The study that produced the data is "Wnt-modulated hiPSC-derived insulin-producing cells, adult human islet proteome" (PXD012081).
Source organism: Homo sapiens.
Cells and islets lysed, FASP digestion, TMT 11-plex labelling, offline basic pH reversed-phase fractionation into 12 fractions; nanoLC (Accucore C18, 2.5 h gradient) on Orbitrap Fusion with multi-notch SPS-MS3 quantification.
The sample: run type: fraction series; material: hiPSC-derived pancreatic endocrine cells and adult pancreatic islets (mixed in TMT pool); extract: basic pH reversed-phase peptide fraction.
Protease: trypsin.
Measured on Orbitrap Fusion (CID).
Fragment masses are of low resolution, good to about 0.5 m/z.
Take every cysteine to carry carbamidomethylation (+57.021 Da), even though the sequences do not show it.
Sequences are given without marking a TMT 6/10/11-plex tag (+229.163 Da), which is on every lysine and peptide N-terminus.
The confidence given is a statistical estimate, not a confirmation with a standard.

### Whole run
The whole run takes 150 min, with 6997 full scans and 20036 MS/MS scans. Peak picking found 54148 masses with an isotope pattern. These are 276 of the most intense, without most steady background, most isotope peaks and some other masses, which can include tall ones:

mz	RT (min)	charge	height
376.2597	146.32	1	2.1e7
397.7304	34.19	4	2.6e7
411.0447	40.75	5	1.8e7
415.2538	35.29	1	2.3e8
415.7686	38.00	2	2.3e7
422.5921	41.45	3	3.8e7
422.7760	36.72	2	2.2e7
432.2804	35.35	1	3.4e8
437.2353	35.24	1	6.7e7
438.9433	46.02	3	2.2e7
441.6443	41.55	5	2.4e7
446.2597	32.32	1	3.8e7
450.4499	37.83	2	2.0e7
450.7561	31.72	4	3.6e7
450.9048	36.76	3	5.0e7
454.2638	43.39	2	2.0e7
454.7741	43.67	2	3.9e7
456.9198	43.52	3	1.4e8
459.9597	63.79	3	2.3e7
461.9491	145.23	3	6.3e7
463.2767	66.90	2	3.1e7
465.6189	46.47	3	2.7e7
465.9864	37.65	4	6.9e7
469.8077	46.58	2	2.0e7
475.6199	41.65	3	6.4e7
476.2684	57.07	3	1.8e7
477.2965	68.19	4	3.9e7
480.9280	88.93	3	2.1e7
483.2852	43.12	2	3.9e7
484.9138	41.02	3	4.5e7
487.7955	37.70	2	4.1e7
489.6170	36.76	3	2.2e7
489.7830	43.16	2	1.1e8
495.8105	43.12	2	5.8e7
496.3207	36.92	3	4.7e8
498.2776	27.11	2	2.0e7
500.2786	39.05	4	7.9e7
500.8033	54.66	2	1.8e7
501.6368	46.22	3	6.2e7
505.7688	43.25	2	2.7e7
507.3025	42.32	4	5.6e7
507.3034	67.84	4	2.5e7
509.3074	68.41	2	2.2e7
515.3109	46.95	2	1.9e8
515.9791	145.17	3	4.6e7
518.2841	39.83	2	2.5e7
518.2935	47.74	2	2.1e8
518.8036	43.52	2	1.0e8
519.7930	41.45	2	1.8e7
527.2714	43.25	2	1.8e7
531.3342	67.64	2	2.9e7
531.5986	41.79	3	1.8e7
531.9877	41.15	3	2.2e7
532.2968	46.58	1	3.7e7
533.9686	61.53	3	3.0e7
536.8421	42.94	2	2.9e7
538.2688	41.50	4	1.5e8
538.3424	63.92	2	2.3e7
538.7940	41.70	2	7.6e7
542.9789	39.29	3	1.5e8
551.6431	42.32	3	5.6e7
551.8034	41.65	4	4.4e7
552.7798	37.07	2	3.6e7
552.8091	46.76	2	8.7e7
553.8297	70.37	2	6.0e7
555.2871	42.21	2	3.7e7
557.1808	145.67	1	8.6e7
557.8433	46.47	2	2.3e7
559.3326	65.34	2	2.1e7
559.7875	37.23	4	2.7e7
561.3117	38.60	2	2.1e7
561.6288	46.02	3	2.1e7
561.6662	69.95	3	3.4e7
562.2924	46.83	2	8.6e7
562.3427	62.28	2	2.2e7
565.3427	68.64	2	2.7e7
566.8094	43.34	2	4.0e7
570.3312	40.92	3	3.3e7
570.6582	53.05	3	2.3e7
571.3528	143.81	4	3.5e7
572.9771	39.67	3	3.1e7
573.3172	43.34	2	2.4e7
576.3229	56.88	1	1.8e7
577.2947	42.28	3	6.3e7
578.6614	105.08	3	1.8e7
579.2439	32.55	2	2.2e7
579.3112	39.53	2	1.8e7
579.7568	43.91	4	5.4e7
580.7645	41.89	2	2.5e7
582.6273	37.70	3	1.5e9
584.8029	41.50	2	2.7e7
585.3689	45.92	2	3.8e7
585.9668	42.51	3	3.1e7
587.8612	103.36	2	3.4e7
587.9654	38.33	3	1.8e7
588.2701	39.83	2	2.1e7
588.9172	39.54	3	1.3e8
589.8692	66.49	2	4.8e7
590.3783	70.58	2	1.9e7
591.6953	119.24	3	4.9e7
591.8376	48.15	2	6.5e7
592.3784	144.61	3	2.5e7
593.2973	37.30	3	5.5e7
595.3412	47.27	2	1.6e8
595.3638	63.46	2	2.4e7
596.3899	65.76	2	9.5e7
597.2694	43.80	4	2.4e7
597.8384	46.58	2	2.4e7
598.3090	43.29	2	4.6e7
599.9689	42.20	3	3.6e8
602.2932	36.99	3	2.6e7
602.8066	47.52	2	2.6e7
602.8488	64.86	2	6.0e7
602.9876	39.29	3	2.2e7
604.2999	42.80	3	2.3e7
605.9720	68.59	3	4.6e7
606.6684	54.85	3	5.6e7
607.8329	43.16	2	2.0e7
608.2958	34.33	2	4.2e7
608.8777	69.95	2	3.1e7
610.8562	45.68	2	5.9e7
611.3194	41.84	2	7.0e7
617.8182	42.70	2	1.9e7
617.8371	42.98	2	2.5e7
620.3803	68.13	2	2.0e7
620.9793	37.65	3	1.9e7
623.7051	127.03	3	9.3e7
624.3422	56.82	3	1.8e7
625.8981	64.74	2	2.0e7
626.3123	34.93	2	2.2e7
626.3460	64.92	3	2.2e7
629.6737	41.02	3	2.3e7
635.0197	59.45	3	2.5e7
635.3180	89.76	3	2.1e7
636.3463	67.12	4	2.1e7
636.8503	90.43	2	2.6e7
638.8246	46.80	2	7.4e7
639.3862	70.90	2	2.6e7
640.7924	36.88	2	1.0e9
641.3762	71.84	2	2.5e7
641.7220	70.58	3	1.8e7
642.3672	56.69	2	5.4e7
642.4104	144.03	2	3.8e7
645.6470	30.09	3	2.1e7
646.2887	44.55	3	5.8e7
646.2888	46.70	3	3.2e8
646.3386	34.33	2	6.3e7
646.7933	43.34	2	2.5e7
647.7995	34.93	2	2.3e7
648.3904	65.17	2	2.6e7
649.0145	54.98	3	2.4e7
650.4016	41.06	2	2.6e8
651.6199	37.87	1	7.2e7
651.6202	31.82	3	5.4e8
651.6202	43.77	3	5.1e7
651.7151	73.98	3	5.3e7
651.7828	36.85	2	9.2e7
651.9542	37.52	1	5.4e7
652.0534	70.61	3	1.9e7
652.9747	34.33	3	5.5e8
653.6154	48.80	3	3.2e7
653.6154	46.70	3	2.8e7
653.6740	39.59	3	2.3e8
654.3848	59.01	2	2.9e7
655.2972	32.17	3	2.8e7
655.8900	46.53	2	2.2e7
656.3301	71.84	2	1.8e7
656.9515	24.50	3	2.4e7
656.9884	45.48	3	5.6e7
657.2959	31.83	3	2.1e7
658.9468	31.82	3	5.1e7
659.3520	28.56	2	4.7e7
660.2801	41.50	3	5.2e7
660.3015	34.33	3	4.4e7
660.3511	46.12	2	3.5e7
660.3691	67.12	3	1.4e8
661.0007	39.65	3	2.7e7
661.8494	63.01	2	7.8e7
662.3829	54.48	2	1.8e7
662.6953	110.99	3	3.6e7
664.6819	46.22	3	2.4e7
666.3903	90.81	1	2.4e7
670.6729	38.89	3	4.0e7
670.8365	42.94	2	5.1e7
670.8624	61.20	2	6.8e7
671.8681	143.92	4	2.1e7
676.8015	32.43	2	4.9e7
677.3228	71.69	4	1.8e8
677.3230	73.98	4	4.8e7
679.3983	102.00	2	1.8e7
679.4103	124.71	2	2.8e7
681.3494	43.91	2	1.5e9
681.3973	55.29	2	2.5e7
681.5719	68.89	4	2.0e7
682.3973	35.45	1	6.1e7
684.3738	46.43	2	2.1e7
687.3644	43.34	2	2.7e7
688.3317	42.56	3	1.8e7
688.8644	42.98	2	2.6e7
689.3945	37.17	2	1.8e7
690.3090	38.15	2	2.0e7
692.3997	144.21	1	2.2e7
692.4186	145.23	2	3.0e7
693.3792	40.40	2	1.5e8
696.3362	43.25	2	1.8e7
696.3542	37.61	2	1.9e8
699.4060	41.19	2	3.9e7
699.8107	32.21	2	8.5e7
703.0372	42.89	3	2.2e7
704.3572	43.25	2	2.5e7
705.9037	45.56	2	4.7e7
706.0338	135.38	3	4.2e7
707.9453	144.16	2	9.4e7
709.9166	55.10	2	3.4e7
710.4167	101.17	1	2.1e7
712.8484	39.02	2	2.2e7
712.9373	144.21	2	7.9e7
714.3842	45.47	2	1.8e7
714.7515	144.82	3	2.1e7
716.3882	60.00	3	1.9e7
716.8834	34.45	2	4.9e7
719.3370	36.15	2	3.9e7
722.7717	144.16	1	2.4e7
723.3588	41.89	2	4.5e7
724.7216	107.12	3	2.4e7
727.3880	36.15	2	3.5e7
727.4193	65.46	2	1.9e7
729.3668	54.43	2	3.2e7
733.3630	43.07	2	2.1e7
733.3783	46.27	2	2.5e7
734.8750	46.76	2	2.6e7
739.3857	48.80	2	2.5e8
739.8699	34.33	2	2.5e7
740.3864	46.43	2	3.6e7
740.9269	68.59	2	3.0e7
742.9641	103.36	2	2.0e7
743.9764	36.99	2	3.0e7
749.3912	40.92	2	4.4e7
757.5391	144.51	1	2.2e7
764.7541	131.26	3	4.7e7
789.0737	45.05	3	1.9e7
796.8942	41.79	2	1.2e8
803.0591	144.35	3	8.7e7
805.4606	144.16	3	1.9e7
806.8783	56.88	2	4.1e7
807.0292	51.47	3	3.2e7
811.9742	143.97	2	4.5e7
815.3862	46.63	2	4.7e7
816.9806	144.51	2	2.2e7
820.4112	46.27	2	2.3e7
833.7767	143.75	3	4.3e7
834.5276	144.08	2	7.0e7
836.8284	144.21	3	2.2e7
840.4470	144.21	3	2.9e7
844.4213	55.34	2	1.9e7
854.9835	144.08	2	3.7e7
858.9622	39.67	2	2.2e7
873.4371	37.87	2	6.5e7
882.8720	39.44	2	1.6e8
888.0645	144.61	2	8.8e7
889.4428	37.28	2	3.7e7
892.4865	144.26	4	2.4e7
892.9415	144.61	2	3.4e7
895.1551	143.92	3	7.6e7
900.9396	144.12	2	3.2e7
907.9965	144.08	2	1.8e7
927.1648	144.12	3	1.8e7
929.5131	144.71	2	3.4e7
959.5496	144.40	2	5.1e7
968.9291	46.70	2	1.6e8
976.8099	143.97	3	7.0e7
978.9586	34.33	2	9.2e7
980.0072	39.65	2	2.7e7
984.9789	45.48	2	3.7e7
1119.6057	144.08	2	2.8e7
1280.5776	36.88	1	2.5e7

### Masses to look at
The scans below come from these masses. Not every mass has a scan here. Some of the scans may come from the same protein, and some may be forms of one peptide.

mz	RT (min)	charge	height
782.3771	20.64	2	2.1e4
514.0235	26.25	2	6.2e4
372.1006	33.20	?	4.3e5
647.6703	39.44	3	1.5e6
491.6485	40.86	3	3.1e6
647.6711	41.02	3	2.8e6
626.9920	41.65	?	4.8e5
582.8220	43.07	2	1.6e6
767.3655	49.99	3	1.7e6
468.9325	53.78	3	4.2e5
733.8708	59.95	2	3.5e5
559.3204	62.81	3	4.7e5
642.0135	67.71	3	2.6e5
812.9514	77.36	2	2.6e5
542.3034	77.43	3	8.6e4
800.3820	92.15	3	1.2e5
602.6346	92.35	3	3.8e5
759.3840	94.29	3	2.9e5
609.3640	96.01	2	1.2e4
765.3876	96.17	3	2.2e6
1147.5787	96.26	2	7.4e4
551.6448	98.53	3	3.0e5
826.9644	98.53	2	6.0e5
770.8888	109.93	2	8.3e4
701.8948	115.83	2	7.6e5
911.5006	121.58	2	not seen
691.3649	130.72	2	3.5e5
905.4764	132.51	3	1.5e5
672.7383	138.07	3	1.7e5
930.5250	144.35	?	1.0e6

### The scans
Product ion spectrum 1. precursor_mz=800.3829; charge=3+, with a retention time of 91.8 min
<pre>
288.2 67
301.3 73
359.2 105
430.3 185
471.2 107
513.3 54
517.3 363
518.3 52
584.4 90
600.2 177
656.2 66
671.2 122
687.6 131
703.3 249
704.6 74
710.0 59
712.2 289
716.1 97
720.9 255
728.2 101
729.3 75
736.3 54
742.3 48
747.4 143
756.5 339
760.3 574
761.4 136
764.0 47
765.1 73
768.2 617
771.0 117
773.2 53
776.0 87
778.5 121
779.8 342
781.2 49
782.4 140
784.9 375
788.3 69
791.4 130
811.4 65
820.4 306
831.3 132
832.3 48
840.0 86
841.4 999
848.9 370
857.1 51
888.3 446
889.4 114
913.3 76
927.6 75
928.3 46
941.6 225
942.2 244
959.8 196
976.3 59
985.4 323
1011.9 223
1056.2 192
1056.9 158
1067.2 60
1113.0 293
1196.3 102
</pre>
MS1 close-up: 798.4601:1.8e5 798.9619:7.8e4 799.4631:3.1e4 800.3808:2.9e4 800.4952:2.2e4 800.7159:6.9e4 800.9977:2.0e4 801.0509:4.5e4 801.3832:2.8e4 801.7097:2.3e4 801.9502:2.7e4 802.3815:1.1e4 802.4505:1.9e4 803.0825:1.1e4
Labelled peaks: 841.4 b6 | 760.3 y7 | 888.3 y9 | 784.9 b13++ | 848.9 b15++ | 517.3 y5 | 779.8 y15++ | 756.5 b12++ | 985.4 b17++ | 820.4 b14++ | 1113.0 b20++ | 712.2 b5 or b11-H2O++ | 720.9 b11++ | 703.3 y6 | 942.2 b16++ | 1011.9 b18-H2O++ | 430.3 y4 | 1056.9 b19++ | 747.4 b12-H2O++ | 761.4 y7 isotope | 831.3 y8 | 771.0 y15-H2O++ | 889.4 y9 isotope | 471.2 y10-H2O++ | 359.2 y3 | 584.4 b4 | 776.0 b13-H2O++ | 840.0 b15-H2O++ | 301.3 b1 | 288.2 y2 | 656.2 b10++ | 811.4 b14-H2O++ | 513.3 b3 | 518.3 y5 isotope | 832.3 y8 isotope | 742.3 y7-H2O
Candidates, best first:
* APDAQEPEEDEAGAGWSAALR | 99%
From: PiggyBac transposable element-derived protein 5 (PGBD5, Q8N414)

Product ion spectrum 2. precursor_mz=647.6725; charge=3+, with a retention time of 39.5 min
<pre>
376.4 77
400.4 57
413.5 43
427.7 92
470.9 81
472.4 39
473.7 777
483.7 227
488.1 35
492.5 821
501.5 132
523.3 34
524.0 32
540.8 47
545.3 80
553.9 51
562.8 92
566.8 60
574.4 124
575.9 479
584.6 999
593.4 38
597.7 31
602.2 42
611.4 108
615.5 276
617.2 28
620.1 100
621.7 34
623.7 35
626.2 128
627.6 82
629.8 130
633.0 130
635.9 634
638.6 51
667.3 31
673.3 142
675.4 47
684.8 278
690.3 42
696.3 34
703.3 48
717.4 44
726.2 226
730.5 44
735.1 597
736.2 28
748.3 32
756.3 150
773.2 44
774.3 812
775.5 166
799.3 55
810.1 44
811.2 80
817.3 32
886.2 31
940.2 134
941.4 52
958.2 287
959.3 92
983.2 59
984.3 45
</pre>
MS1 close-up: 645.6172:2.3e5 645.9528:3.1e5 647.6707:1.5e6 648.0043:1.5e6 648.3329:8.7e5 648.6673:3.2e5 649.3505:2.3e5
Labelled peaks: none
Candidates, best first: no peptide assigned

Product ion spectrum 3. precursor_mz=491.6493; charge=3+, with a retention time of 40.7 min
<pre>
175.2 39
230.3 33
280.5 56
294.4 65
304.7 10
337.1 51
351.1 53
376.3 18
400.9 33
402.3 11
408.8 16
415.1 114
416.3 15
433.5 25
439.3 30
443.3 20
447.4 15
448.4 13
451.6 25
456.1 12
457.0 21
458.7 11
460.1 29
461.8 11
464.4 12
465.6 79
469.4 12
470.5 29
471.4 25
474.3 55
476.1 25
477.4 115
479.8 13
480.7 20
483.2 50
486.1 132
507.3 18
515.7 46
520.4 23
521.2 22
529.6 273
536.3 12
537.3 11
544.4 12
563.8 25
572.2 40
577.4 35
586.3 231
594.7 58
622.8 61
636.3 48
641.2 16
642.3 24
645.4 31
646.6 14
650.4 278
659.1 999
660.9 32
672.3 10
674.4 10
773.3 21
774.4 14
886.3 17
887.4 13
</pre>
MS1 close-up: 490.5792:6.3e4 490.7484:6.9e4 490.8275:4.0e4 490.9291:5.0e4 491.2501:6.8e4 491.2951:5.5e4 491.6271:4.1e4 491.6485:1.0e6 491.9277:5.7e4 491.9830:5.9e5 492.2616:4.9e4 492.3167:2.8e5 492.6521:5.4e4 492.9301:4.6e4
Labelled peaks: 650.4 b7++ | 529.6 b5++ | 586.3 b6++ | 415.1 b3++ | 175.2 y1 | 645.4 y5 | 773.3 y6 | 646.6 y5 isotope
Candidates, best first:
* KIQTQLQR | 99%
From: Aminopeptidase N (ANPEP, P15144)

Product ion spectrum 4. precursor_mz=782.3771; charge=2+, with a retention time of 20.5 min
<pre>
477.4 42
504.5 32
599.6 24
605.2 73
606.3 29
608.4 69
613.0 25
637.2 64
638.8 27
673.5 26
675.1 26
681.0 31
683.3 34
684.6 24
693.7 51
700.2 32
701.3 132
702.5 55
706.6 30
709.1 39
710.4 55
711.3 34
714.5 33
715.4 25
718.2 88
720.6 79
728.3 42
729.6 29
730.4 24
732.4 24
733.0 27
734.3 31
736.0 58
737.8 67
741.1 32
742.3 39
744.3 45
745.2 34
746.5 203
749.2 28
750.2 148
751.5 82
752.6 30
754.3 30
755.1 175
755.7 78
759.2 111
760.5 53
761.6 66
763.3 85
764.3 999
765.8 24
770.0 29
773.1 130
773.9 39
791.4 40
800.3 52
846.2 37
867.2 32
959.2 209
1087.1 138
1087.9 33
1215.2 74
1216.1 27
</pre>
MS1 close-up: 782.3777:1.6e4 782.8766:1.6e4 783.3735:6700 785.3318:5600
Labelled peaks: 959.2 b8 | 1087.1 b9 | 773.1 prec-H2O++ | 759.2 b6 | 718.2 y7 | 846.2 b7 | 1087.9 b9 isotope | 741.1 b6-H2O | 613.0 b5-H2O
Candidates, best first:
* TGGADQSLQQGEGS | 70%
From: Signal recognition particle 19 kDa protein (SRP19, P09132), if the peptide is right

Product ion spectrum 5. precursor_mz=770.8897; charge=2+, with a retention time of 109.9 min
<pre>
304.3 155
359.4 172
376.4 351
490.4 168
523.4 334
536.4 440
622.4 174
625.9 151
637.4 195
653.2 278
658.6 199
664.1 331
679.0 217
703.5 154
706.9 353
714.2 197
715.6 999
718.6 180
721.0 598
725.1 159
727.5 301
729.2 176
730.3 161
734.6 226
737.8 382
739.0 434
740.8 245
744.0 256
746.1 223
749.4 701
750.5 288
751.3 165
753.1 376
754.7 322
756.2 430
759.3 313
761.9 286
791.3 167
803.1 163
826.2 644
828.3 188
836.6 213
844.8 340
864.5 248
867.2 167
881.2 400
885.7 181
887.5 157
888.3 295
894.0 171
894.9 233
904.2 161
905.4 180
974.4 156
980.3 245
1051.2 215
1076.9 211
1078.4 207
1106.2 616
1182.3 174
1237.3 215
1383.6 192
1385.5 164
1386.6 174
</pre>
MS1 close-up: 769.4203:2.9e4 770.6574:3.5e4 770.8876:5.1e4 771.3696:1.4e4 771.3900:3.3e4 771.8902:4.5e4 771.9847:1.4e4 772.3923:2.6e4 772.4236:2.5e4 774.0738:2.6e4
Labelled peaks: 881.2 b5 | 761.9 prec-H2O++ | 637.4 b3 | 359.4 b1 | 490.4 b2 | 791.3 y6 | 887.5 y7-NH3 | 304.3 y2
Candidates, best first:
* EMFIMVQEER | 90%
From: Lysine-specific demethylase 5C (KDM5C, P41229) (or a close relative)

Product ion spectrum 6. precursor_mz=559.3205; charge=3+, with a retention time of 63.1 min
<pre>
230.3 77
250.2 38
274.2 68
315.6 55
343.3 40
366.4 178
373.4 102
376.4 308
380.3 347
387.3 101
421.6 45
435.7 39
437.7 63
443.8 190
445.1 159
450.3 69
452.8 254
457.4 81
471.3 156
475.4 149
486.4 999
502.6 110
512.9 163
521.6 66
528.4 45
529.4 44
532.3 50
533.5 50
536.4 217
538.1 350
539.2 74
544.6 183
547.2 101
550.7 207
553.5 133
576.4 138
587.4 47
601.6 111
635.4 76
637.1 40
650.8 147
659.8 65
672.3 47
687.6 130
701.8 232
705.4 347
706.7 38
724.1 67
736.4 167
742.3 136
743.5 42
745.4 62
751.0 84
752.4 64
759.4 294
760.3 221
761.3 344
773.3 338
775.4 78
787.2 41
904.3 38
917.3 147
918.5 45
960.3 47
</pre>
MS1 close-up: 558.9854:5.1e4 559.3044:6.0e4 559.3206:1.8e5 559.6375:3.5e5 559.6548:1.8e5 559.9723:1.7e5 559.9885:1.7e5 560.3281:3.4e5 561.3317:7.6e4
Labelled peaks: 486.4 b6++ | 380.3 b4++ | 705.4 y4 | 376.4 y1 | 759.4 b4 | 550.7 b7++ | 471.3 a2 | 475.4 y2 | 650.8 b9++ | 576.4 y3 | 742.3 b4-NH3 | 553.5 prec-H2O+++ | 601.6 b8++ | 457.4 y2-H2O | 743.5 b4-NH3 isotope | 343.3 b1 | 250.2 b2++
Candidates, best first:
* IRMEPDETVK | 99%
From: UV excision repair protein RAD23 homolog A (RAD23A, P54725)

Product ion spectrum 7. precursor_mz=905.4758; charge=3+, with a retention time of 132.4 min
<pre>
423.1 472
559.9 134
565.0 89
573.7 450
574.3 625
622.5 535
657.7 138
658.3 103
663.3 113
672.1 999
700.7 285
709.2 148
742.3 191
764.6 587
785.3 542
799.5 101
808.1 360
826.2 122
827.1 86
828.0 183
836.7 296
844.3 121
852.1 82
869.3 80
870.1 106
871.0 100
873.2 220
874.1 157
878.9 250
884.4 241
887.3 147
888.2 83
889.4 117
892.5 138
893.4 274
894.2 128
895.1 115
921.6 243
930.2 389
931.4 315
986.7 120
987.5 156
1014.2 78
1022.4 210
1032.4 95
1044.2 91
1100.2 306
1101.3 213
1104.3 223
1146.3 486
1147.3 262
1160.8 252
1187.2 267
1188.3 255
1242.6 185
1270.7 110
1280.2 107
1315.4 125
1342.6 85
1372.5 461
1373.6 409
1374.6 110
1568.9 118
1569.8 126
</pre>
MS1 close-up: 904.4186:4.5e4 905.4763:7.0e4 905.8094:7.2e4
Labelled peaks: 672.1 b9++ | 764.6 b11++ | 785.3 y15++ | 622.5 b8++ | 1146.3 b7 | 423.1 b4++ | 1372.5 y13 | 573.7 b7++ | 1373.6 y13 isotope | 930.2 y8 | 808.1 b12++ | 1100.2 y10 | 836.7 b13++ | 1187.2 y11 | 1147.3 b7 isotope | 1160.8 b19++ | 921.6 b15++ | 1104.3 b18++ | 873.2 y7 | 1101.3 y10 isotope | 1022.4 b17++ | 742.3 y6 | 874.1 y7 isotope | 1315.4 y12 | 826.2 b4-H2O | 844.3 b4 | 986.7 b16++ | 1270.7 b21++ | 870.1 y17++ | 658.3 b2 or y12++ | 1032.4 b6 | 1342.6 b9 | 1014.2 b6-H2O
Candidates, best first:
* KAADMGNPVGQSGLGMAYLYGR | 99%
From: Protein sel-1 homolog 1 (SEL1L, Q9UBV2)

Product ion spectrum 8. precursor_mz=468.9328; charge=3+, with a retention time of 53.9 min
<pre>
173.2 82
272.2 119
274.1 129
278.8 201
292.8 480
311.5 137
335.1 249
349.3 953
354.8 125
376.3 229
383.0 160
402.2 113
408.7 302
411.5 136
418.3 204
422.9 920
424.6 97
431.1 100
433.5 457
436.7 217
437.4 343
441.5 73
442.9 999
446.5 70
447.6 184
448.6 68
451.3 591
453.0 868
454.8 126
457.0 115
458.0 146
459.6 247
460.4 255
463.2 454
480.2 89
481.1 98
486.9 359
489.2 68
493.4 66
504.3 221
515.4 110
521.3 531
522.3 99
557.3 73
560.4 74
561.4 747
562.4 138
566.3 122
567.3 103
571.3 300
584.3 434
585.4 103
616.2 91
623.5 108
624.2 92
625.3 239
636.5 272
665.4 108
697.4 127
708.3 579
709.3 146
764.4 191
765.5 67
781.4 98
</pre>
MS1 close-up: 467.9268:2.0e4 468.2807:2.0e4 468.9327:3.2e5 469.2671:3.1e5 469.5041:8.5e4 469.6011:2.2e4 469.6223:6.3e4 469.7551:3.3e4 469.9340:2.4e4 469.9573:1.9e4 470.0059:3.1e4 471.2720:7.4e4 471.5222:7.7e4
Labelled peaks: 349.3 b4++ | 422.9 b5++ | 561.4 y4 | 451.3 b6++ | 708.3 y5 | 292.8 b3++ | 433.5 y2 | 463.2 prec-H2O+++ | 584.3 b3 | 486.9 b7++ | 376.3 y1 | 504.3 y3 | 709.3 y5 isotope | 562.4 y4 isotope | 411.5 y6++ | 697.4 b4 | 354.8 y5++ | 566.3 b3-H2O | 515.4 b8++ | 585.4 b3 isotope
Candidates, best first:
* GCHLFGAGK | 99%
From: Citron Rho-interacting kinase (CIT, O14578)

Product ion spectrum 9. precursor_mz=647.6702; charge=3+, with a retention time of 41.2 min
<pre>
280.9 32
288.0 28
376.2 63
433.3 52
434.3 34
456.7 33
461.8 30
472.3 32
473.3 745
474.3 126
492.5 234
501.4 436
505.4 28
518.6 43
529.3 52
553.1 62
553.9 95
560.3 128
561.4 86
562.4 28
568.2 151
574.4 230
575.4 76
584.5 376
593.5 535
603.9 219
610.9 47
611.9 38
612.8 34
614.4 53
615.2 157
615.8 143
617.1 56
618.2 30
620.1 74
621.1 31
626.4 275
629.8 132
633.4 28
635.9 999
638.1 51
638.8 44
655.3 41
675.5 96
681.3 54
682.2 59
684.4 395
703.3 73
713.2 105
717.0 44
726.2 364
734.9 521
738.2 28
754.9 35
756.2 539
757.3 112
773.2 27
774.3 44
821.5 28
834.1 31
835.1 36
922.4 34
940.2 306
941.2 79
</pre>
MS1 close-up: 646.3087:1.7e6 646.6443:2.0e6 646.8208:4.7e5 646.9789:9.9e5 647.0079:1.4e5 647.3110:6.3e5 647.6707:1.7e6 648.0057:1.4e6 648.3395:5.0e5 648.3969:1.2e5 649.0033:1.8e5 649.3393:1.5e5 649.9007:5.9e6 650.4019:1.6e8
Labelled peaks: 473.3 y2 | 756.2 b6 or y13++ | 593.5 y9++ | 734.9 b13++ | 501.4 y7++ | 684.4 b12++ | 584.5 b4 or y9-H2O++ | 726.2 b13-H2O++ | 492.5 y7-H2O++ | 574.4 y3 | 474.3 y2 isotope | 675.5 b12-H2O++ | 553.9 b10-H2O++ | 575.4 y3 isotope | 703.3 y4 | 376.2 y1 | 655.3 b5
Candidates, best first:
* AED(-h2o)GATPSPSNETPK | 65%
* AE(-h2o)DGATPSPSNETPK | 20%
Localization is not certain.
From: Myristoylated alanine-rich C-kinase substrate (MARCKS, P29966)

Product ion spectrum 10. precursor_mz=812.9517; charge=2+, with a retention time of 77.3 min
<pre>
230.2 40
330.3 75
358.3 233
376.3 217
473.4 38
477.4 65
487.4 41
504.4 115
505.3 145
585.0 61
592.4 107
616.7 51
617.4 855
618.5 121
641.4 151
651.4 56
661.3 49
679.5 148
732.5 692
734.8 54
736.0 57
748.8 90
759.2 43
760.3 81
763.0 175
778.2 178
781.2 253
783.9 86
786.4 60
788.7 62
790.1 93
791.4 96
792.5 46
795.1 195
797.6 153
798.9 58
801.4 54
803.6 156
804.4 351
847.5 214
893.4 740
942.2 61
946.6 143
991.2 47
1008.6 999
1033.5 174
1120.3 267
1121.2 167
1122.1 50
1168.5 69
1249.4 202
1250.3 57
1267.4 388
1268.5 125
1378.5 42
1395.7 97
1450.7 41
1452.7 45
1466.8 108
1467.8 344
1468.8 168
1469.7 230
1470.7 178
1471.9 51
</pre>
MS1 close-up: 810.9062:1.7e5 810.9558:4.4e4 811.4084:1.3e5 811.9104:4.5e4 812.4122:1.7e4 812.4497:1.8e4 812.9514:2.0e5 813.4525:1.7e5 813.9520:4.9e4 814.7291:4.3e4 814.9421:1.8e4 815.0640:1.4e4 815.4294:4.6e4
Labelled peaks: 1008.6 b7 | 617.4 y3 | 893.4 b6 | 732.5 y4 | 1267.4 y9 | 804.4 prec-H2O++ | 358.3 b1 | 376.3 y1 | 847.5 y5 | 778.2 b5 | 1033.5 y7 | 679.5 b4 | 505.3 b2 | 946.6 y6 | 1268.5 y9 isotope | 618.5 y3 isotope | 504.4 y2 | 592.4 b3 | 760.3 b5-H2O | 330.3 a1 | 477.4 a2 | 651.4 a4 | 661.3 b4-H2O | 991.2 b7-NH3
Candidates, best first:
* QFSSVDDLQK | 99%
From: Zinc finger protein 423 (ZNF423, Q2M1K9)

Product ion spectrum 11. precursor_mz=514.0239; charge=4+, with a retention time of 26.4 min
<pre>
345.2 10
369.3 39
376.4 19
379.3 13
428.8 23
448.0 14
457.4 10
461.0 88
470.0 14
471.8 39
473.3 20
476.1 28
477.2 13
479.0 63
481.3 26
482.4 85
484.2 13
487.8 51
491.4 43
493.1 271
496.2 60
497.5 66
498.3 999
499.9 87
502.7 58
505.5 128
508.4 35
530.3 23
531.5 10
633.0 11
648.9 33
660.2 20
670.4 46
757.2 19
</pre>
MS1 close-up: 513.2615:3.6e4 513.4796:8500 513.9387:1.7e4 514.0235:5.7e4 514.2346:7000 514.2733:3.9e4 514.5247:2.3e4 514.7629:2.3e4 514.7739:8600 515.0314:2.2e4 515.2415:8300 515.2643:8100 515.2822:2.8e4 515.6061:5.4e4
Labelled peaks: none
Candidates, best first: no reliable match

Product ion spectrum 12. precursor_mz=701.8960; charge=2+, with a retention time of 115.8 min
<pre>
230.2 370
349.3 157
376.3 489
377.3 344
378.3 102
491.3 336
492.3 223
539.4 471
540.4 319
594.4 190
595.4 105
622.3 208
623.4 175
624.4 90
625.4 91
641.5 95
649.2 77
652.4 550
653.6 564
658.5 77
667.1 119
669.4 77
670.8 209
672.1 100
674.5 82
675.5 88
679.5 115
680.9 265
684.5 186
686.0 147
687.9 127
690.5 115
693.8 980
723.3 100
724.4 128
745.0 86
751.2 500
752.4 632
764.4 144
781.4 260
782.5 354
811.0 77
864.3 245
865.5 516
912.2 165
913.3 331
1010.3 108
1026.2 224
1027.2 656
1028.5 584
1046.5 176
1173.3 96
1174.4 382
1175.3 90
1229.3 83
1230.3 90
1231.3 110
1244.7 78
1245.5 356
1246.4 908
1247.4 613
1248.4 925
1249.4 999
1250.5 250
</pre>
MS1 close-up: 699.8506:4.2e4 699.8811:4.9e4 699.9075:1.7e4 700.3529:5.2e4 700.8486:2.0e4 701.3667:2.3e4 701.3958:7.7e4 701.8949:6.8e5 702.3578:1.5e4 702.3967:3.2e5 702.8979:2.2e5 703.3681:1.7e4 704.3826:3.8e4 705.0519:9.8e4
Labelled peaks: 693.8 prec-NH3++ | 652.4 y3 | 751.2 b4 | 376.3 y1 | 539.4 y2 | 491.3 b2 | 781.4 y4 | 864.3 b5 | 622.3 b3 | 594.4 a3 | 349.3 a1 | 764.4 y4-NH3
Candidates, best first:
* FNMELYK | 99%
From: Netrin-1 (NTN1, O95631)

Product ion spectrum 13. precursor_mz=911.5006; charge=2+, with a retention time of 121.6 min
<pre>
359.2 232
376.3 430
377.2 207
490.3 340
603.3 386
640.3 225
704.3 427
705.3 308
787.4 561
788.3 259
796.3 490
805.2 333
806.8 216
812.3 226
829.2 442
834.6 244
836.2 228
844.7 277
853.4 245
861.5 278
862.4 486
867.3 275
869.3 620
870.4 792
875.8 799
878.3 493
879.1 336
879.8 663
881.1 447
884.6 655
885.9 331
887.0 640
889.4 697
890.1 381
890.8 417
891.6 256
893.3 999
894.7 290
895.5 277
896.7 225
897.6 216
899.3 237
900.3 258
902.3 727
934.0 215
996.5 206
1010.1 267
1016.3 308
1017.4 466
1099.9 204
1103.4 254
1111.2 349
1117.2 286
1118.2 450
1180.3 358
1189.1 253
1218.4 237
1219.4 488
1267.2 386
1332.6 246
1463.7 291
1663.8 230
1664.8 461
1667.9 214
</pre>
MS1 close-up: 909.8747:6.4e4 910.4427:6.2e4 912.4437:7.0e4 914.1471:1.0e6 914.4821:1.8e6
Labelled peaks: 902.3 prec-H2O++ | 869.3 y6 | 787.4 b5-H2O | 376.3 y1 | 704.3 b4 | 603.3 b3 | 490.3 b2 | 805.2 b5 | 1016.3 y7 | 788.3 b5-H2O isotope | 359.2 b1 | 812.3 y5 | 640.3 y3
Candidates, best first:
* EMLTTFGTATYK at M+1 | 99%
From: E3 ubiquitin-protein ligase UBR2 (UBR2, Q8IWV8)

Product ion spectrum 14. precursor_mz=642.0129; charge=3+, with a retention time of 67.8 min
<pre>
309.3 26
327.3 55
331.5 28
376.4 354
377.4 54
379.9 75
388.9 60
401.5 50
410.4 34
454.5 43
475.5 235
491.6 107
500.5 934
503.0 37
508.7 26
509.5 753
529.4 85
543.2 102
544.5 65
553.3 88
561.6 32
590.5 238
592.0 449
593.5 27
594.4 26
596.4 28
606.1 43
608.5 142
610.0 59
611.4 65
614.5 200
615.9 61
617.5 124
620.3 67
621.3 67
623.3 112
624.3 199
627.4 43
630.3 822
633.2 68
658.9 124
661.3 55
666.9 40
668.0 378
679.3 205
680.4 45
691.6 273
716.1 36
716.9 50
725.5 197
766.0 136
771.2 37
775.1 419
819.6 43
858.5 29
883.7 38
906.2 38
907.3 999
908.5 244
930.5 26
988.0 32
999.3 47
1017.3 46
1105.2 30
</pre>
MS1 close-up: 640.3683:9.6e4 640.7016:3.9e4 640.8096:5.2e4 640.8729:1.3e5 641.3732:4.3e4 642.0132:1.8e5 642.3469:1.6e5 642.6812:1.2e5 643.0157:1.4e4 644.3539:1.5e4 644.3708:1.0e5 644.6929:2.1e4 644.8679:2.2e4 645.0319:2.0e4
Labelled peaks: 907.3 b6 | 500.5 y7-H2O++ | 509.5 y7++ | 775.1 b12++ | 668.0 b10++ | 376.4 y1 | 691.6 y4 | 908.5 b6 isotope | 590.5 y3 | 475.5 y2 | 679.3 b4 | 614.5 y9-H2O++ | 725.5 b11++ | 608.5 b9-H2O++ | 766.0 b12-H2O++ | 617.5 b9++ | 658.9 b10-H2O++ | 623.3 y9++ | 553.3 b8++ | 377.4 y1 isotope | 680.4 b4 isotope | 819.6 y5
Candidates, best first:
* QYASPMPTQTDVK | 99%
From: EH domain-binding protein 1 (EHBP1, Q8NDI1)

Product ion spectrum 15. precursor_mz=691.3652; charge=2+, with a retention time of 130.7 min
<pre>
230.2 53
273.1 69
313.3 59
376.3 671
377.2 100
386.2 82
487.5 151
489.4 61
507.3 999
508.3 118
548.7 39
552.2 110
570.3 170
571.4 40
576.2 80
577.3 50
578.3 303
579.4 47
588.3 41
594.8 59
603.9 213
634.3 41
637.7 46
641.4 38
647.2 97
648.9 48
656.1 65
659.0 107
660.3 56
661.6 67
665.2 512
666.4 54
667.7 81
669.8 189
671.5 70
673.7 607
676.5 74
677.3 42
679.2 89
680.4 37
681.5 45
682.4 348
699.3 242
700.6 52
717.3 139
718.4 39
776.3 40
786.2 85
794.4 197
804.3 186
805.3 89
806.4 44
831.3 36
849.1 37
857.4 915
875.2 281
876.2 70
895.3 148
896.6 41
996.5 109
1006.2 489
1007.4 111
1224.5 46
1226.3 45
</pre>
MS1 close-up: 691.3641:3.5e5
Labelled peaks: none
Candidates, best first: none found

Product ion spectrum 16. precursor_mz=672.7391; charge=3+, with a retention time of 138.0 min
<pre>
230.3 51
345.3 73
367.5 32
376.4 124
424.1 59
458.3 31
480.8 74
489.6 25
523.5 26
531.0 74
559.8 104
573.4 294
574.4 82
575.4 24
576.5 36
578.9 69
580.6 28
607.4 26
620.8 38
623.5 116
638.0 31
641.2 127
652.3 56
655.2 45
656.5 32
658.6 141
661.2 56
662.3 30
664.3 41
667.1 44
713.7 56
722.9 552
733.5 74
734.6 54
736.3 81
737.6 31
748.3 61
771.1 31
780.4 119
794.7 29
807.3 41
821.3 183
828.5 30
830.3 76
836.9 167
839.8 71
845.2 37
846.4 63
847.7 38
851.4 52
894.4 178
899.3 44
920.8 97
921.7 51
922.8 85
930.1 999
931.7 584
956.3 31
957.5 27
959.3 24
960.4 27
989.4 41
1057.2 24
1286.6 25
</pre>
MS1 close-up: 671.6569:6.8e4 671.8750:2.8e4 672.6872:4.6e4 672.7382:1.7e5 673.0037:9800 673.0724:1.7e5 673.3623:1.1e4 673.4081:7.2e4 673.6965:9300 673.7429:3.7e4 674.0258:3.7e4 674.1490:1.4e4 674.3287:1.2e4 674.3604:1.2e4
Labelled peaks: 722.9 y8++ | 573.4 b3 | 821.3 b10++ | 836.9 y10++ | 641.2 y7++ | 376.4 y1 | 780.4 y9++ | 559.8 y6++ | 574.4 b3 isotope | 736.3 b4 | 733.5 y2 | 531.0 y5++ | 345.3 b1 | 458.3 b2
Candidates, best first:
* DLDYYGTLLKK | 99%
From: AP-1 complex subunit beta-1 (AP1B1, Q10567)

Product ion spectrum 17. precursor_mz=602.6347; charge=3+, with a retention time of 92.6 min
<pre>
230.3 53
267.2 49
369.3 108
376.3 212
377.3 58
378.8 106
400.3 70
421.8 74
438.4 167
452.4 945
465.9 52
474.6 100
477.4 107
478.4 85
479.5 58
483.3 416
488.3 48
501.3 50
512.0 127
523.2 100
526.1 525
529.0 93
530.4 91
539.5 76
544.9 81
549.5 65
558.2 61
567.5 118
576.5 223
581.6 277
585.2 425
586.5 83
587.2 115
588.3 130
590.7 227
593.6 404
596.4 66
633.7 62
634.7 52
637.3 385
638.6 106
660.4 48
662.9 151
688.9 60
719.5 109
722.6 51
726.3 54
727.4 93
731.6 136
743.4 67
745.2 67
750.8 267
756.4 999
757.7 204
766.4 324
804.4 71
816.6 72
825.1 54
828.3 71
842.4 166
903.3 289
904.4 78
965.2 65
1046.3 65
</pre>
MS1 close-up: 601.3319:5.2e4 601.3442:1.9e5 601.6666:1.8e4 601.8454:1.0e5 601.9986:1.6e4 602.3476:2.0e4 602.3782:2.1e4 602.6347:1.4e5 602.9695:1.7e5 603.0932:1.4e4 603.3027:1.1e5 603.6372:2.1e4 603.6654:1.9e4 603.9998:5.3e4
Labelled peaks: 756.4 y6 | 452.4 y7++ or b5++ | 526.1 b6++ | 585.2 y9++ | 483.3 y11+++ | 637.3 b3 | 766.4 b4 | 903.3 b5 | 512.0 y8-H2O++ | 378.8 y6++ | 638.6 b8++ | 530.4 y4 | 904.4 b5 isotope | 816.6 b11++ | 400.3 y3-NH3
Candidates, best first:
* EYDEHFPEIIER | 85%
From: Melanoma-associated antigen D4 (MAGED4, Q96JG8)

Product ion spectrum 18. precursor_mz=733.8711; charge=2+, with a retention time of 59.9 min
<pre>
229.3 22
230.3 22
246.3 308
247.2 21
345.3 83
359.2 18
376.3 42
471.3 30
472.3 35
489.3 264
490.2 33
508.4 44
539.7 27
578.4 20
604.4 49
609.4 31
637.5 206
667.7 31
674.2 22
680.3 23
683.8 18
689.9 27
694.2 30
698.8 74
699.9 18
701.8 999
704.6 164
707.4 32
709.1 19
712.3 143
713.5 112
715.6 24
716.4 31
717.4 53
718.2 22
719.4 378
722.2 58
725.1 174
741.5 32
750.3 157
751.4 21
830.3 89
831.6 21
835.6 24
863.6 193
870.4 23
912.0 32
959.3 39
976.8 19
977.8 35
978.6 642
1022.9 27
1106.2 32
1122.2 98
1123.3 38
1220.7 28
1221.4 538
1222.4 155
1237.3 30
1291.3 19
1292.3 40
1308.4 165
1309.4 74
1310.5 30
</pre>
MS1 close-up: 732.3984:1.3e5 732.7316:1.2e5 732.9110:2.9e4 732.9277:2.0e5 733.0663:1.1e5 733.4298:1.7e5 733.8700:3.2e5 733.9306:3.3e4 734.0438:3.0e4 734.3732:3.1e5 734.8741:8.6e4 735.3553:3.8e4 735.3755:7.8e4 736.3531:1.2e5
Labelled peaks: 978.6 b6 | 1221.4 b8 | 246.3 y2 | 489.3 y4 | 637.5 b3 | 863.6 b5 | 725.1 prec-H2O++ | 750.3 b4 | 1222.4 b8 isotope | 830.3 y7 | 345.3 b1 | 717.4 y6 | 604.4 y5 | 508.4 b2 | 472.3 y4-NH3 | 609.4 a3 | 835.6 a5 | 229.3 y2-NH3 | 718.2 y6 isotope | 751.4 b4 isotope
Candidates, best first:
* DYELIDQDAR | 99%
From: Annexin A2 (ANXA2, P07355)

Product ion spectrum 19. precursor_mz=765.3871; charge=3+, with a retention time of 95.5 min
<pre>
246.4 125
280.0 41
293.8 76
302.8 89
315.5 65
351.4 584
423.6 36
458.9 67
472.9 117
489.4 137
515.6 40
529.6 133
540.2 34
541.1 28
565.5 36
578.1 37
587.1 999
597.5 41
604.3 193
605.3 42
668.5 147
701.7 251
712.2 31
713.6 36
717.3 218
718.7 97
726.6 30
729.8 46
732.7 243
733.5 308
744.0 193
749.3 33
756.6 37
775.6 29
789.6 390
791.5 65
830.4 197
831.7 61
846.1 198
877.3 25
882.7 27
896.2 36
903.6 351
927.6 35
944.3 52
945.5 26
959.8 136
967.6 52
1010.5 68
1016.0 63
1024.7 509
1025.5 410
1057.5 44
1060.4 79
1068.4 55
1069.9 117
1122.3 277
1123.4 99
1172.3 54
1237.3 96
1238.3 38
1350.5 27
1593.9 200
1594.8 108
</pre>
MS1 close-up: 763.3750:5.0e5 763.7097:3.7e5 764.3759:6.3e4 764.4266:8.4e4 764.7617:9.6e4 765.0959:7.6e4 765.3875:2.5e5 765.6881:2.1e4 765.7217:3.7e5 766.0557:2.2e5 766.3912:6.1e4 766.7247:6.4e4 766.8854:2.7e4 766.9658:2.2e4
Relative to scan 18, this peptide measures about 827.41 Da heavier. Recurring here: that scan's y2, y4, y5, y6 and y7.
Labelled peaks: 587.1 b9++ | 351.4 b4++ | 1024.7 b16++ | 789.6 b12++ | 903.6 b14++ | 701.7 b4 | 732.7 b11++ | 717.3 y6 | 1593.9 y14 | 846.1 b13++ or y15-H2O++ | 830.4 y7 | 604.3 y5 | 668.5 b10++ | 489.4 y4 | 529.6 b8++ | 246.4 y2 | 472.9 b7++ | 1594.8 y14 isotope | 302.8 y5++ | 967.6 b15++ | 1057.5 b8 | 605.3 y5 isotope | 578.1 b9-H2O++ | 423.6 b6++ | 927.6 b7-NH3
Candidates, best first:
* RAEDGSVIDYELIDQDAR | 99%
From: Annexin A2 (ANXA2, P07355)

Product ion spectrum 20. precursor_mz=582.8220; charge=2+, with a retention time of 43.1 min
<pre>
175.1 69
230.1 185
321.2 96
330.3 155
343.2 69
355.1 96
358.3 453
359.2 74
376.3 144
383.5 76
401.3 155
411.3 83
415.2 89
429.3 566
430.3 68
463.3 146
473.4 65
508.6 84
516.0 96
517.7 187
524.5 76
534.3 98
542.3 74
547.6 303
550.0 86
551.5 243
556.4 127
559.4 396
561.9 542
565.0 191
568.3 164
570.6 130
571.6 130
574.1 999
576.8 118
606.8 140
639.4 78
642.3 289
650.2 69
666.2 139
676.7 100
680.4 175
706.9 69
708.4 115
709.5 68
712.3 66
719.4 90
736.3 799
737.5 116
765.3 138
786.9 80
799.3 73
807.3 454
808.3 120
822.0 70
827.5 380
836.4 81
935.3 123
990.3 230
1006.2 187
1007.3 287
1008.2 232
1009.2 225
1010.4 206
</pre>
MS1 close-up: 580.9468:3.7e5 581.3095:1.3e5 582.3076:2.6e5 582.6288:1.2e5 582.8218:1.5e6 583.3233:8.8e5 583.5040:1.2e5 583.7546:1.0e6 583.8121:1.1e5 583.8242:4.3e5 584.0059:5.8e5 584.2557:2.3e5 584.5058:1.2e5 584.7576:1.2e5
Labelled peaks: 574.1 prec-H2O++ | 736.3 y6 | 429.3 b2 | 807.3 y7 | 358.3 b1 | 827.5 b6 | 680.4 b5 | 330.3 a1 | 401.3 a2 | 808.3 y7 isotope | 719.4 y6-NH3 | 411.3 b2-H2O | 639.4 y5 | 359.2 b1 isotope | 542.3 y4 | 175.1 y1 | 430.3 b2 isotope
Candidates, best first:
* QAPPGFYR | 95%
From: Inactive N-acetylated-alpha-linked acidic dipeptidase-like protein 2 (NAALADL2, Q58DX5)

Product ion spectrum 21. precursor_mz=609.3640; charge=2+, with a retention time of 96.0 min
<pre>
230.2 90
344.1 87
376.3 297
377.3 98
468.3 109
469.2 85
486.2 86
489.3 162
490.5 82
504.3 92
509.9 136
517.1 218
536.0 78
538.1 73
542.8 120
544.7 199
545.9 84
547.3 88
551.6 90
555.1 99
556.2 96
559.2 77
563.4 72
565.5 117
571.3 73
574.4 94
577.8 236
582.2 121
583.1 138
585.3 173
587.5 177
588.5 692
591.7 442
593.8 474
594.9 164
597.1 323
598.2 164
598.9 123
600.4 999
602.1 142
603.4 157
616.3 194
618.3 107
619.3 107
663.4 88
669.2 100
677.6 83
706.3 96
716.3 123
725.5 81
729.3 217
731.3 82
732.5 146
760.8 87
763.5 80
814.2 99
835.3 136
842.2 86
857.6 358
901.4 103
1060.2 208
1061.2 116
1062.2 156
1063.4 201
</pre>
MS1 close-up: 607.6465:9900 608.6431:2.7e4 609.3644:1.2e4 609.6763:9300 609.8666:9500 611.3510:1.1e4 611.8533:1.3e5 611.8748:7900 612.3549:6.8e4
Labelled peaks: 600.4 prec-H2O++ | 857.6 b6 | 376.3 a2 | 517.1 b3 | 729.3 b5 | 616.3 b4 | 489.3 a3 or y3 | 602.1 y4 | 901.4 y7 | 814.2 y6 | 344.1 y2-NH3
Candidates, best first:
* SSLVIQWR | 99%
From: Netrin-1 (NTN1, O95631)

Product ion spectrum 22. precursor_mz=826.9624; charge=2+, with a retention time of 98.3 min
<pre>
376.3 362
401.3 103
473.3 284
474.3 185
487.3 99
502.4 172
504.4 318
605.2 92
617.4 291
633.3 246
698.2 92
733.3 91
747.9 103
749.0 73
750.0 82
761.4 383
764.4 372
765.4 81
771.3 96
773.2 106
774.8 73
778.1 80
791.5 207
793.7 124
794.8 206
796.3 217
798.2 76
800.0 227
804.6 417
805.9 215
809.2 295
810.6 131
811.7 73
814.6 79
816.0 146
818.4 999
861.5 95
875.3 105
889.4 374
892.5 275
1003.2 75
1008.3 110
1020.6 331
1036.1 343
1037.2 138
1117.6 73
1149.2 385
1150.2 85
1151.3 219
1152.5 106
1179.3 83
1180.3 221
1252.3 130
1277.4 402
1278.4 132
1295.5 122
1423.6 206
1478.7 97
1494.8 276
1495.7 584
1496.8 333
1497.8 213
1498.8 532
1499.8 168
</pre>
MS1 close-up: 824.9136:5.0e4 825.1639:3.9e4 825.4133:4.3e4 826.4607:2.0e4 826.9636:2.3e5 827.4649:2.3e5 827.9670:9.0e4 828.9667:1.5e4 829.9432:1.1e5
Labelled peaks: 818.4 prec-H2O++ | 1277.4 b9 | 761.4 b5 | 889.4 b6 | 764.4 y4 | 376.3 y1 | 1020.6 y6 | 504.4 y2 | 617.4 y3 | 892.5 y5 | 633.3 b4 | 502.4 b3 | 1278.4 b9 isotope | 401.3 b2 | 487.3 y2-NH3 | 605.2 a4 | 765.4 y4 isotope
Candidates, best first:
* GNTMQQFLQK | 99%
From: Protein FAM50A (FAM50A, Q14320)

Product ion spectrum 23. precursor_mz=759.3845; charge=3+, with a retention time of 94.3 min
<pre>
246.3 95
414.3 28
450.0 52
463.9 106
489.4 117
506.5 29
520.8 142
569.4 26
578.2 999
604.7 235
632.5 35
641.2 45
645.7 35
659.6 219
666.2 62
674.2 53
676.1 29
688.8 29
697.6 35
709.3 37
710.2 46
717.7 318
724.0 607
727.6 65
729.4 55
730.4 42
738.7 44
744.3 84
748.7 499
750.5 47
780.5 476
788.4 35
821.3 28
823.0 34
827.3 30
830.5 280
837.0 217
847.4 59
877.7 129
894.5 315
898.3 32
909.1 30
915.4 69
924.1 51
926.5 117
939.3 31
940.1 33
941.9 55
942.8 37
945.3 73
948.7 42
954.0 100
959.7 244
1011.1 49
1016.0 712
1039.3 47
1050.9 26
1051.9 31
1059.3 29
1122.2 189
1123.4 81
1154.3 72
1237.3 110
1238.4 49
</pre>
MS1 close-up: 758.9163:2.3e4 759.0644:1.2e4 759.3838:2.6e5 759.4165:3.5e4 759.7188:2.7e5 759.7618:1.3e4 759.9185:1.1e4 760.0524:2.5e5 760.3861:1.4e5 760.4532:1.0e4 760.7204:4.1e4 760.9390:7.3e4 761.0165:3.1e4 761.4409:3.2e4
Relative to scan 19, this peptide measures about 18.01 Da lighter. Recurring here: scan 19's y2, y4, y6 and y7. Moved by the same mass, divided by the ion's charge: that scan's b6++ to 414.3, b7++ to 463.9, b8++ to 520.8, b9++ to 578.2, b10++ to 659.6.
Labelled peaks: 578.2 b9++ | 1016.0 b16++ | 724.0 b11++ | 780.5 b12++ | 717.7 y6 | 894.5 b14++ | 830.5 y7 | 959.7 y8 | 659.6 b10++ | 837.0 b13++ or y15-H2O++ | 520.8 b8++ | 489.4 y4 | 926.5 b7 | 463.9 b7++ | 246.3 y2 | 1051.9 b17++ | 676.1 y11++ | 414.3 b6++
Candidates, best first:
* RAED(-h2o)GSVIDYELIDQDAR | 70%
* RAEDGS(-h2o)VIDYELIDQDAR | 10%
* RAE(-h2o)DGSVIDYELIDQDAR | 5%
Localization is not certain.
From: Annexin A2 (ANXA2, P07355)

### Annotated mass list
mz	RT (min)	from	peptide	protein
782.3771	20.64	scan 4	TGGADQSLQQGEGS (uncertain)	SRP19, if the peptide is right
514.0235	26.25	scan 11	no label	-
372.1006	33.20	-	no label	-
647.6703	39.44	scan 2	no label	-
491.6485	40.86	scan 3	KIQTQLQR	ANPEP
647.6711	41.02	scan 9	AED(-h2o)GATPSPSNETPK (site uncertain)	MARCKS
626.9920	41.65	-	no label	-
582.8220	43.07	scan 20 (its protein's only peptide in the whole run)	QAPPGFYR	NAALADL2 (rests on one peptide)
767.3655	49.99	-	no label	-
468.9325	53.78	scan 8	GCHLFGAGK	CIT
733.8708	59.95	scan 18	DYELIDQDAR	ANXA2
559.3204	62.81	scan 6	IRMEPDETVK	RAD23A
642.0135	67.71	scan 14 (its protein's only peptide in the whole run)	QYASPMPTQTDVK	EHBP1 (rests on one peptide)
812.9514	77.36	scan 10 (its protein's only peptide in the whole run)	QFSSVDDLQK	ZNF423 (rests on one peptide)
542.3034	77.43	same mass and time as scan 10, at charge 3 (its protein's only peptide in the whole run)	QFSSVDDLQK	ZNF423 (rests on one peptide)
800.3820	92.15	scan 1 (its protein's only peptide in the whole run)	APDAQEPEEDEAGAGWSAALR	PGBD5 (rests on one peptide)
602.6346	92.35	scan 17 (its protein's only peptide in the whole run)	EYDEHFPEIIER	MAGED4 (rests on one peptide)
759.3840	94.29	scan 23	RAED(-h2o)GSVIDYELIDQDAR (site uncertain)	ANXA2
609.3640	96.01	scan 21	SSLVIQWR	NTN1
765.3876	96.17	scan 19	RAEDGSVIDYELIDQDAR	ANXA2
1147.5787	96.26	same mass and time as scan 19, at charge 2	RAEDGSVIDYELIDQDAR	ANXA2
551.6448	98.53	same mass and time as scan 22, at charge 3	GNTMQQFLQK	FAM50A
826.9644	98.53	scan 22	GNTMQQFLQK	FAM50A
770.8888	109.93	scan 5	EMFIMVQEER	KDM5C (or a close relative)
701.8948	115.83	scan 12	FNMELYK	NTN1
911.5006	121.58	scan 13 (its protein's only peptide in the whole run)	EMLTTFGTATYK at M+1	UBR2 (rests on one peptide)
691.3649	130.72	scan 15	no label	-
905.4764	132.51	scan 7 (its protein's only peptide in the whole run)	KAADMGNPVGQSGLGMAYLYGR	SEL1L (rests on one peptide)
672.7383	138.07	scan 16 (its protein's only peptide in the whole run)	DLDYYGTLLKK	AP1B1 (rests on one peptide)
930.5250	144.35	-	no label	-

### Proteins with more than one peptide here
- Scans 12 and 21: 2 peptides of Netrin-1 (NTN1, O95631). These scans cover residues 352-358 and 575-582 of its 604 residues.
- Scans 18, 19 and 23: 2 peptides of Annexin A2 (ANXA2, P07355). These scans cover residues 179-196 of its 339 residues.